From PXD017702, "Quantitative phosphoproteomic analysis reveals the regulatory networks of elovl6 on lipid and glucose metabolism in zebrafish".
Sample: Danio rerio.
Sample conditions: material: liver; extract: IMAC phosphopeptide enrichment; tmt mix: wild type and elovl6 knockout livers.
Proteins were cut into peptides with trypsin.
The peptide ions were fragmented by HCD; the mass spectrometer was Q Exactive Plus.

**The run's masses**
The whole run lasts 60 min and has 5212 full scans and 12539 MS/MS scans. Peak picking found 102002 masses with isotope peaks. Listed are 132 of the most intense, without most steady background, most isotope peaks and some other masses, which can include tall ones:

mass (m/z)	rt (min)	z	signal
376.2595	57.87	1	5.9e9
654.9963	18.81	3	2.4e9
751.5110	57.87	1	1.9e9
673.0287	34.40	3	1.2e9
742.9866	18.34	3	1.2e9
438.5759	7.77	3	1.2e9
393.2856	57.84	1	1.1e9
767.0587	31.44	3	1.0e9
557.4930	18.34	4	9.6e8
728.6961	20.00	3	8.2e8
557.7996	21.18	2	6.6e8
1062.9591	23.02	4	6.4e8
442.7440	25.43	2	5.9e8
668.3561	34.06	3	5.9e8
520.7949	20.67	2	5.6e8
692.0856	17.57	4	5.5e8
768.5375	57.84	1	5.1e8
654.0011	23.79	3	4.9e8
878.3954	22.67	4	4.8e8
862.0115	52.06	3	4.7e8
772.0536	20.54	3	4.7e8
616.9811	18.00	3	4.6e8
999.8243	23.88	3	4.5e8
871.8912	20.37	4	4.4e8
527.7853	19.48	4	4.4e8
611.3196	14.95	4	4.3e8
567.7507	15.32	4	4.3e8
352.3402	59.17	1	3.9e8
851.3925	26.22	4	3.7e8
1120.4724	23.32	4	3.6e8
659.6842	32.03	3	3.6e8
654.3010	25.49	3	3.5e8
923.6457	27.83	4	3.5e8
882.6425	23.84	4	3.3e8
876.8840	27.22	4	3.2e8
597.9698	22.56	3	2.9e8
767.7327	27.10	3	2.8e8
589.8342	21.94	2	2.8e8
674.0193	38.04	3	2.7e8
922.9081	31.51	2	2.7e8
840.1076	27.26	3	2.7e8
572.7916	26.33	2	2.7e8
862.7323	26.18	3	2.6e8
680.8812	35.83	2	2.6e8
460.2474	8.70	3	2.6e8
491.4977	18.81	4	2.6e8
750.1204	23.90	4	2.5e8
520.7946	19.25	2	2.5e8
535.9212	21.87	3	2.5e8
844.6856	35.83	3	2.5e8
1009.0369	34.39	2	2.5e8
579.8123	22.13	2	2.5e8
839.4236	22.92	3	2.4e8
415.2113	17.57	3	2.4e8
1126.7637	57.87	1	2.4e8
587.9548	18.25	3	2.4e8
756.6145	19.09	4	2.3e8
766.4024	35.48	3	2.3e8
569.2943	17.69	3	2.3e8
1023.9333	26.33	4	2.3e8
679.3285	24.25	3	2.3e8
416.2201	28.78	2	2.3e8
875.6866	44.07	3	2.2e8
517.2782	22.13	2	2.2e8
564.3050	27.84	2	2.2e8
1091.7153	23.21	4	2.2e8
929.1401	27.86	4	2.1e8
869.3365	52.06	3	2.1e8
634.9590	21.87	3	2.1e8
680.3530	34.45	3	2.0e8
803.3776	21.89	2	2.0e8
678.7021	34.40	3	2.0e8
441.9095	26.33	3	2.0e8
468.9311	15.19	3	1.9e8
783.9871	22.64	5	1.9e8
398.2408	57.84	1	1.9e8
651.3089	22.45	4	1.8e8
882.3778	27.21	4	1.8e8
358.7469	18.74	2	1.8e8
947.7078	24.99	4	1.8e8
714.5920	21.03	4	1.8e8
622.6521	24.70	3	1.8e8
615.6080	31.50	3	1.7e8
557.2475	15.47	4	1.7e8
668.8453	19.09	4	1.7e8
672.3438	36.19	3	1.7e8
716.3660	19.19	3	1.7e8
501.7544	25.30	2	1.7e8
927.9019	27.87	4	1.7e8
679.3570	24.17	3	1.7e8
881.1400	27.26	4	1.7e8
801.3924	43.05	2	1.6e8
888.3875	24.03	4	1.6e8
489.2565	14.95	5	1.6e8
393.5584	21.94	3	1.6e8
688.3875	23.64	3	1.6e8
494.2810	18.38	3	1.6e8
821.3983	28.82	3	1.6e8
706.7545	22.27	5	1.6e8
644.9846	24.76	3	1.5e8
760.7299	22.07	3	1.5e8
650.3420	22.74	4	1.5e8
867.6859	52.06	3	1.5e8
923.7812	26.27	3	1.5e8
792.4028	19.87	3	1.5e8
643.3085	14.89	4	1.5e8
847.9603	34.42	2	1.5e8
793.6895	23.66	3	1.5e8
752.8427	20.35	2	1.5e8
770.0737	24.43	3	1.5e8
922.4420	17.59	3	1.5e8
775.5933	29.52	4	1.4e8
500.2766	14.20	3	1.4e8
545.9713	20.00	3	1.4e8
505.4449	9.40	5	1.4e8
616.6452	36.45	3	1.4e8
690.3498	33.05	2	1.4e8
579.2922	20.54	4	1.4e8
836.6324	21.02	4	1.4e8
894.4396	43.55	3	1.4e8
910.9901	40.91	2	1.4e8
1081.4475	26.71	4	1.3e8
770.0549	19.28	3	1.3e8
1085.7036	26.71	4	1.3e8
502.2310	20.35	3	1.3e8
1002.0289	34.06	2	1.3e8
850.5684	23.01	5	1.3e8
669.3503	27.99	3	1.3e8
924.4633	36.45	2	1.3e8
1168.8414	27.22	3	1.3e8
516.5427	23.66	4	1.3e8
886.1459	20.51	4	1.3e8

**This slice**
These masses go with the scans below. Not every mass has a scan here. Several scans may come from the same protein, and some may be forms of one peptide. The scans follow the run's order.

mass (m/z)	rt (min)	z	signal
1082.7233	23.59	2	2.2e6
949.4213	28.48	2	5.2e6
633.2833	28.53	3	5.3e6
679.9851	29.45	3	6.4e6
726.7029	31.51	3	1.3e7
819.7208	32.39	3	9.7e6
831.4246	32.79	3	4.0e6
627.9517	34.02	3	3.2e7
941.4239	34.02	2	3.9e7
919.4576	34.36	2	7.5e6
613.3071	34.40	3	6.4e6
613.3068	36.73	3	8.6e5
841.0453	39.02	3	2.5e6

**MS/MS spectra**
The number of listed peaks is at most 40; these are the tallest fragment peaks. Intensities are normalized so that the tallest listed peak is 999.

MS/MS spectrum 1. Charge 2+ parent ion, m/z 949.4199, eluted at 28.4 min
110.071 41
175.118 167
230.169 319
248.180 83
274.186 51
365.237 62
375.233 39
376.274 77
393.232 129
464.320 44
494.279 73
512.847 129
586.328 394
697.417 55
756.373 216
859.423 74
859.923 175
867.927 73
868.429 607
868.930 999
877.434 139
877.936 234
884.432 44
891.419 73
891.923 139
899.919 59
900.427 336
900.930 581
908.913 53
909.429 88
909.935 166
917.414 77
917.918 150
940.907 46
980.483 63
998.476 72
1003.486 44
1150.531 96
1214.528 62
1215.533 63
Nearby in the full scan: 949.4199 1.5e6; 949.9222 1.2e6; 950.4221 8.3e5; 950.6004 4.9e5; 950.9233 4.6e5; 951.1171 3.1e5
Sequences that fit:
1. (+229.16)-YTFDQNM(+15.99)S(+79.97)PNTVR (firm)
Protein: Protein phosphatase 1, regulatory subunit 13-like (ppp1r13l, Q1L9A3)
Matched peaks:
mz,ion
900.930,precursor-H3PO4++ isotope
586.328,y5
900.427,precursor-H3PO4++
230.169,intact tag
756.373,b4
175.118,y1
917.918,precursor-CH4SO++ isotope
393.232,b1
917.414,precursor-CH4SO++
494.279,b2
998.476,b6
1215.533,b8-H3PO4 isotope
1214.528,b8-H3PO4
365.237,a1
274.186,y2
940.907,precursor-NH3++
884.432,b5
375.233,y3

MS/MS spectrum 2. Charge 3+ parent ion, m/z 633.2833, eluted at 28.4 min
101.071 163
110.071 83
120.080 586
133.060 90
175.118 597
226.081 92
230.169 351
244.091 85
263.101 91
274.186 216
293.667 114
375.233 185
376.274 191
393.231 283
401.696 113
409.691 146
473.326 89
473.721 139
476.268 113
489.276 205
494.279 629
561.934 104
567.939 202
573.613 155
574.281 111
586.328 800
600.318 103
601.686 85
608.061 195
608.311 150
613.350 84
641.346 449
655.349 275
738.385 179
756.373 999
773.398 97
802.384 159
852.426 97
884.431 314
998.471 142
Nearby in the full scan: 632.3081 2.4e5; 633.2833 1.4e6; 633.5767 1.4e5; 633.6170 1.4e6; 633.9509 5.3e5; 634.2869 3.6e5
Same neutral mass as scan 1, in a different charge state and at about the same time. Recurring here: scan 1's b2, b4, b5, b6, y1, y2, y3 and y5.
Sequences that fit:
1. (+229.16)-YTFDQNM(+15.99)S(+79.97)PNTVR (firm)
Protein: Protein phosphatase 1, regulatory subunit 13-like (ppp1r13l, Q1L9A3)
Matched peaks:
mz,ion
756.373,b4
586.328,y5
494.279,b2
175.118,y1
120.080,imm. F
641.346,b3
230.169,intact tag
884.431,b5
393.231,b1
655.349,y6-H3PO4
274.186,y2
489.276,y4
375.233,y3
101.071,imm. Q
802.384,y7-H3PO4
998.471,b6
293.667,y5++
476.268,b2-H2O
401.696,y7-H3PO4++
263.101,internal-FD
244.091,internal-DQ
613.350,a3

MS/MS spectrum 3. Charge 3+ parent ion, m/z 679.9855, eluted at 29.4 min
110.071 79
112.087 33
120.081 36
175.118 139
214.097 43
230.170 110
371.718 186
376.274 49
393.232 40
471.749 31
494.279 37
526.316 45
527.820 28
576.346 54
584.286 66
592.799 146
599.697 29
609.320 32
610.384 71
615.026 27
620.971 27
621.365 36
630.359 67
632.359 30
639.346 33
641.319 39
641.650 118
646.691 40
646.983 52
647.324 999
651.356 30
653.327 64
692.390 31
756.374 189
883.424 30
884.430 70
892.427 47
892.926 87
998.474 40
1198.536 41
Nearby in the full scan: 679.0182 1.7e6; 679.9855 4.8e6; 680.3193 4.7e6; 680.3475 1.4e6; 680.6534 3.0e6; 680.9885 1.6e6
Against scan 2, the neutral mass is about 140.11 Da heavier. Recurring here: that scan's b1, b2, b4, b5, b6 and y1.
Sequences that fit:
1. (+229.16)-YTFDQNMS(+79.97)PNTVRR (firm)
Protein: Protein phosphatase 1, regulatory subunit 13-like (ppp1r13l, Q1L9A3)
Matched peaks:
mz,ion
647.324,precursor-H3PO4+++
756.374,b4
371.718,y6++
592.799,y10-H3PO4++
175.118,y1
230.170,intact tag
884.430,b5
1198.536,b8-H3PO4
393.232,b1
998.474,b6
494.279,b2
120.081,imm. F
112.087,imm. R-NH3
471.749,y8-H3PO4++
883.424,b13-H3PO4++

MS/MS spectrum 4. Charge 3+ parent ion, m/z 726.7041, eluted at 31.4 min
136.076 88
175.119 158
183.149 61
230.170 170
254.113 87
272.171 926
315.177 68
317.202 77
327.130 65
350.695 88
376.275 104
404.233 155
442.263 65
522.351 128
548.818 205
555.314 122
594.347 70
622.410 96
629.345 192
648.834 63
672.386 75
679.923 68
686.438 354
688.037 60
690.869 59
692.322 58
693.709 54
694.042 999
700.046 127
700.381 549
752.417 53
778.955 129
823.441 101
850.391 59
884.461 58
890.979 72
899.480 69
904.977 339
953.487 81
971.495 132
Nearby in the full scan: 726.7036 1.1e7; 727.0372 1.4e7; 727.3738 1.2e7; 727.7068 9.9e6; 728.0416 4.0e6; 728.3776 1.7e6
Sequences that fit:
1. (+229.16)-SSPQAPSSPLFSAPRS(+79.97)PR (firm)
Protein: Protein phosphatase 1, regulatory subunit 13-like (ppp1r13l, Q1L9A3)
Matched peaks:
mz,ion
694.042,precursor-H3PO4+++
272.171,y2
700.381,b5
904.977,b16-H3PO4++
629.345,b4
230.170,intact tag
175.119,y1
404.233,b2
971.495,b8
555.314,y10-H3PO4++
953.487,b8-H2O
317.202,b1
672.386,a5
594.347,y5-H3PO4
899.480,y8-H3PO4
690.869,y13-H3PO4++
850.391,y7
884.461,b7
692.322,y5
752.417,y7-H3PO4

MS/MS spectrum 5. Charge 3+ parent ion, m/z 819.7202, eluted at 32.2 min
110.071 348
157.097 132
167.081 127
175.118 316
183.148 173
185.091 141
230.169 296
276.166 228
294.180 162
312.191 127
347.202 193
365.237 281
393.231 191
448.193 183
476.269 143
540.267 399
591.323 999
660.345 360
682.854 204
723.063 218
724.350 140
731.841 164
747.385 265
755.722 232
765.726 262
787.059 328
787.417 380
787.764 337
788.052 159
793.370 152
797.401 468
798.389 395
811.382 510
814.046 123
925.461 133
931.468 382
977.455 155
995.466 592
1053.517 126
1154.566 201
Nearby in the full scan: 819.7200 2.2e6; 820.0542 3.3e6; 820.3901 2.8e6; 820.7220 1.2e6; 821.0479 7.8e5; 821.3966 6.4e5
Sequences that fit:
1. (+229.16)-YM(+15.99)PSSPSPLTQQHS(+79.97)PFATR (firm)
Protein: Protein phosphatase 1, regulatory subunit 13-like (ppp1r13l, Q1L9A3)
Matched peaks:
mz,ion
591.323,y5
995.466,b7
811.382,b5
797.401,y7-H3PO4
540.267,b2
798.389,precursor-CH4SO+++
931.468,b7-CH4SO
660.345,y6-H3PO4
110.071,imm. H
787.059,precursor-H3PO4+++
175.118,y1
230.169,intact tag
365.237,a1
747.385,b5-CH4SO
276.166,y2
682.854,y12-H3PO4++
1154.566,y10-H3PO4
347.202,y3
393.231,b1
448.193,y7++
731.841,y12++
294.180,internal-PLT-H2O
977.455,b7-H2O
793.370,b5-H2O
476.269,b2-CH4SO
185.091,internal-PS
724.350,b4
925.461,y8-H3PO4
157.097,internal-PS-CO
312.191,internal-PLT
167.081,internal-PS-H2O
1053.517,y9-H3PO4
814.046,precursor-NH3+++

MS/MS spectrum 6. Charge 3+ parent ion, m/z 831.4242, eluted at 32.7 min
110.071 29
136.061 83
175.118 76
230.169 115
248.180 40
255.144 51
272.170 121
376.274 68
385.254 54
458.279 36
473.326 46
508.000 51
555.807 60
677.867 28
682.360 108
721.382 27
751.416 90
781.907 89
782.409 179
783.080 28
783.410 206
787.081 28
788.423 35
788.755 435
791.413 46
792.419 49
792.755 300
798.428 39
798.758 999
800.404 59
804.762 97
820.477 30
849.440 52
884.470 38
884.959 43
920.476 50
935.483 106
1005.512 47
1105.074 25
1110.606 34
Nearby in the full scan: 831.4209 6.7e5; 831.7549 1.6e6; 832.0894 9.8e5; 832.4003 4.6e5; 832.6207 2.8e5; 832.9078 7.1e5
Sequences that fit:
1. (+229.16)-LDRPPSSQPFSQQAAS(+79.97)TLPR (tentative)
2. (+229.16)-LDRPPSSQPFSQQAAST(+79.97)LPR (tentative)
Protein: Protein phosphatase 1, regulatory subunit 13-like (ppp1r13l, Q1L9A3)
Matched peaks (best match):
mz,ion
798.758,precursor-H3PO4+++
272.170,y2
230.169,intact tag
175.118,y1
555.807,b8++
385.254,y3
849.440,b13++
255.144,y2-NH3
920.476,b15++
1005.512,b17-H3PO4++
884.959,b14++
458.279,b2
1110.606,b8
677.867,b10++
721.382,b11++

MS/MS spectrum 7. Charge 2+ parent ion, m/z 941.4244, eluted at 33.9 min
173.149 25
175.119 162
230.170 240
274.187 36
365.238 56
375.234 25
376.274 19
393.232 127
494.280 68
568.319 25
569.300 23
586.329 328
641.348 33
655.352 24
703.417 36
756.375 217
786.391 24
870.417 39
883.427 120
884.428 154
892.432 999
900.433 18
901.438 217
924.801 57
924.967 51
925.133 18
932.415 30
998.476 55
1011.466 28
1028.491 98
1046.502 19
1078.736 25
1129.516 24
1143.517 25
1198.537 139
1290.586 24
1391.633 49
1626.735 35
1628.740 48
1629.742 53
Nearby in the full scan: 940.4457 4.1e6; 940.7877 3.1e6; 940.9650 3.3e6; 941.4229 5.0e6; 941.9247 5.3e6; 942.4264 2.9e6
Relative to scan 1, the neutral mass is about 15.99 Da lighter. Recurring here: scan 1's b2, b4, b5, b6, y1, y2, y3 and y5.
Sequences that fit:
1. (+229.16)-YTFDQNMS(+79.97)PNTVR (firm)
Protein: Protein phosphatase 1, regulatory subunit 13-like (ppp1r13l, Q1L9A3)
Matched peaks:
mz,ion
892.432,precursor-H3PO4++
586.329,y5
230.170,intact tag
756.375,b4
175.119,y1
884.428,b5
1198.537,b8-H3PO4
393.232,b1
1028.491,y9-H3PO4
494.280,b2
365.238,a1
998.476,b6
1391.633,y12-H3PO4
274.187,y2
641.348,b3
932.415,precursor-H2O++
375.234,y3
1143.517,y10-H3PO4
568.319,y5-H2O
1129.516,b7
786.391,y7-H3PO4
655.352,y6-H3PO4
1290.586,y11-H3PO4
569.300,y5-NH3
900.433,y8-H3PO4

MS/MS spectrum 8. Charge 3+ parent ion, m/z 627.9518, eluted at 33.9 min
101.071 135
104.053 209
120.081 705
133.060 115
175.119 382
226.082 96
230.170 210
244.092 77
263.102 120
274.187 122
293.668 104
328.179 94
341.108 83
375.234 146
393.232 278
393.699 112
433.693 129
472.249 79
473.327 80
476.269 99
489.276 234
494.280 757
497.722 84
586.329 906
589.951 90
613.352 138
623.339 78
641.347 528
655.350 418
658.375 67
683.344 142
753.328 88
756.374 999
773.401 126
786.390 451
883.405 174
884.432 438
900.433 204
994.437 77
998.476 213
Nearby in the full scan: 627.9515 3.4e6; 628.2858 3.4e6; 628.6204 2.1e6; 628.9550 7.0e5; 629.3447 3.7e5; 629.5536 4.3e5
The same neutral mass as scan 7, at another charge and at about the same time. Shared peaks include that scan's b3, b4, b5, b6, y1, y2, y3 and y5.
Sequences that fit:
1. (+229.16)-YTFDQNMS(+79.97)PNTVR (firm)
Protein: Protein phosphatase 1, regulatory subunit 13-like (ppp1r13l, Q1L9A3)
Matched peaks:
mz,ion
756.374,b4
586.329,y5
494.280,b2
120.081,imm. F
641.347,b3
786.390,y7-H3PO4
884.432,b5
655.350,y6-H3PO4
175.119,y1
393.232,b1
489.276,y4
998.476,b6
230.170,intact tag
104.053,imm. M
900.433,y8-H3PO4
375.234,y3
613.352,a3
101.071,imm. Q
274.187,y2
263.102,internal-FD
393.699,y7-H3PO4++
293.668,y5++
476.269,b2-H2O
328.179,y6-H3PO4++
753.328,y6
472.249,y4-NH3
623.339,b3-H2O
244.092,internal-DQ

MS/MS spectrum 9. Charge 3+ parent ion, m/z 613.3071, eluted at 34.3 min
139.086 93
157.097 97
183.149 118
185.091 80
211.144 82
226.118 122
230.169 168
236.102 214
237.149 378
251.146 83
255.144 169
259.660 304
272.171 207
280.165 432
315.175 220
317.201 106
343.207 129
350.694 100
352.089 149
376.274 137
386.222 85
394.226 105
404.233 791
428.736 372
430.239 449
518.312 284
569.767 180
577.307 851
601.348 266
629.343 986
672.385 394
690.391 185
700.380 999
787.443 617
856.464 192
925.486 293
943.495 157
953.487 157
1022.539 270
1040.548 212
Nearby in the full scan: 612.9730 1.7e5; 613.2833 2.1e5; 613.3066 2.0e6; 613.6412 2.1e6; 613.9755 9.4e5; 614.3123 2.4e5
Against scan 4, this peptide measures about 340.19 Da lighter. The peaks in common include that scan's b1, b2, b4, b5 and y2.
Sequences that fit:
1. (+229.16)-SSPQAPSS(+79.97)PLFSAPR (good)
Protein: Protein phosphatase 1, regulatory subunit 13-like (ppp1r13l, Q1L9A3)
Matched peaks:
mz,ion
700.380,b5
629.343,b4
577.307,y5
404.233,b2
787.443,y7
430.239,y4
672.385,y6-H2O
428.736,y8-H3PO4++
601.348,a4
1040.548,y10-H3PO4
272.171,y2
856.464,y8-H3PO4
690.391,y6
569.767,y10++
255.144,y2-NH3
230.169,intact tag
943.495,y9-H3PO4
953.487,b8-H3PO4
352.089,internal-PSS(+79.97)
343.207,y3
226.118,internal-PQ
183.149,internal-PL-CO
317.201,b1
394.226,y7++
157.097,internal-SP-CO
386.222,b2-H2O
211.144,internal-PL
185.091,internal-SP

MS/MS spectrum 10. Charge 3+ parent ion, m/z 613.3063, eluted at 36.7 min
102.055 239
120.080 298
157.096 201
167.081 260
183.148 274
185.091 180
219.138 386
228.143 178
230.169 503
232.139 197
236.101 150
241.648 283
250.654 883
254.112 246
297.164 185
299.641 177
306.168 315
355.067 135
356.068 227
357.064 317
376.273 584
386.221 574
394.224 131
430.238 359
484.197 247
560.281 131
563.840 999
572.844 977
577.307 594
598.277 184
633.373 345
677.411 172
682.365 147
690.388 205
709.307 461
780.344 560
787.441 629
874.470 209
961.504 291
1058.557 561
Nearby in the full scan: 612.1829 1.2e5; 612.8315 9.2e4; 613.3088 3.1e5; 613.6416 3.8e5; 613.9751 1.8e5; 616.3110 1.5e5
Same precursor as scan 9, but 2 min later. A modification may sit on another residue here, which would move the fragments between the two sites. Recurring here: that scan's y4, y5, y6, y7 and y7++.
Sequences that fit:
1. (+229.16)-SS(+79.97)PQAPSSPLFSAPR (fair)
2. (+229.16)-S(+79.97)SPQAPSSPLFSAPR (speculative)
Protein: Protein phosphatase 1, regulatory subunit 13-like (ppp1r13l, Q1L9A3)
Matched peaks (best match):
mz,ion
787.441,y7
577.307,y5
386.221,b2-H3PO4
1058.557,y10
780.344,b5
230.169,intact tag
709.307,b4
430.238,y4
120.080,imm. F
961.504,y9
484.197,b2
874.470,y8
690.388,y6
682.365,b5-H3PO4
394.224,y7++
560.281,y5-NH3

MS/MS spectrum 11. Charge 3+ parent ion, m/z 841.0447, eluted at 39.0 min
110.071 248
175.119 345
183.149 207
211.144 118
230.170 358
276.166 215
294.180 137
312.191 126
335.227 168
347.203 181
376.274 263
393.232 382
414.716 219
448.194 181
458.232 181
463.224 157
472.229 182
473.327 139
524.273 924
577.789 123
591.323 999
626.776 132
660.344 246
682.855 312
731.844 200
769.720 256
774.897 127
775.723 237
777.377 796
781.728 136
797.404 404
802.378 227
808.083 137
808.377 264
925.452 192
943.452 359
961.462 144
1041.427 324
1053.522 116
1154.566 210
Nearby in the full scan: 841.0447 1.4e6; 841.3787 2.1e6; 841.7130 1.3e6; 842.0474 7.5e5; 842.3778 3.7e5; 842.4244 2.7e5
Compared with scan 5, the neutral mass is about 63.97 Da heavier. The peaks in common include scan 5's b1, y1, y2, y3, y5, y7++ and y12++.
Sequences that fit:
1. (+229.16)-YMPSS(+79.97)PSPLTQQHS(+79.97)PFATR (good)
2. (+229.16)-YMPS(+79.97)SPSPLTQQHS(+79.97)PFATR (speculative)
Protein: Protein phosphatase 1, regulatory subunit 13-like (ppp1r13l, Q1L9A3)
Matched peaks (best match):
mz,ion
591.323,y5
524.273,b2
777.377,b5-H3PO4
797.404,y7-H3PO4
393.232,b1
230.170,intact tag
175.119,y1
1041.427,b7-H2O
682.855,y12-H3PO4++
808.377,precursor-H3PO4+++
110.071,imm. H
660.344,y6-H3PO4
276.166,y2
1154.566,y10-H3PO4
183.149,internal-PL-CO
731.844,y12++
347.203,y3
448.194,y7++
961.462,b7-H3PO4
294.180,internal-PLT-H2O
626.776,y10++
774.897,y14-H3PO4++
312.191,internal-PLT
577.789,y10-H3PO4++
211.144,internal-PL
1053.522,y9-H3PO4

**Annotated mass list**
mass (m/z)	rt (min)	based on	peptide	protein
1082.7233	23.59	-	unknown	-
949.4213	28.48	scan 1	(+229.16)-YTFDQNM(+15.99)S(+79.97)PNTVR	ppp1r13l
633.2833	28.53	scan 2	(+229.16)-YTFDQNM(+15.99)S(+79.97)PNTVR	ppp1r13l
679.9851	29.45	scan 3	(+229.16)-YTFDQNMS(+79.97)PNTVRR	ppp1r13l
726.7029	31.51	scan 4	(+229.16)-SSPQAPSSPLFSAPRS(+79.97)PR	ppp1r13l
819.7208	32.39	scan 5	(+229.16)-YM(+15.99)PSSPSPLTQQHS(+79.97)PFATR	ppp1r13l
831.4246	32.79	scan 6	(+229.16)-LDRPPSSQPFSQQAAS(+79.97)TLPR (site uncertain)	ppp1r13l
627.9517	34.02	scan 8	(+229.16)-YTFDQNMS(+79.97)PNTVR	ppp1r13l
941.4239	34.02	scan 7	(+229.16)-YTFDQNMS(+79.97)PNTVR	ppp1r13l
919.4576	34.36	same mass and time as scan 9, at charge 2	(+229.16)-SSPQAPSS(+79.97)PLFSAPR	ppp1r13l
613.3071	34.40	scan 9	(+229.16)-SSPQAPSS(+79.97)PLFSAPR	ppp1r13l
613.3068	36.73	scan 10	(+229.16)-SS(+79.97)PQAPSSPLFSAPR (site uncertain)	ppp1r13l
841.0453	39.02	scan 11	(+229.16)-YMPSS(+79.97)PSPLTQQHS(+79.97)PFATR (site uncertain)	ppp1r13l

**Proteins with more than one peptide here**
- Scans 1, 2, 3, 4, 5, 6, 7, 8, 9, 10 and 11: 6 peptides of Protein phosphatase 1, regulatory subunit 13-like (ppp1r13l, Q1L9A3). These scans cover residues 116-134, 142-155 and 188-225 of its 789 residues.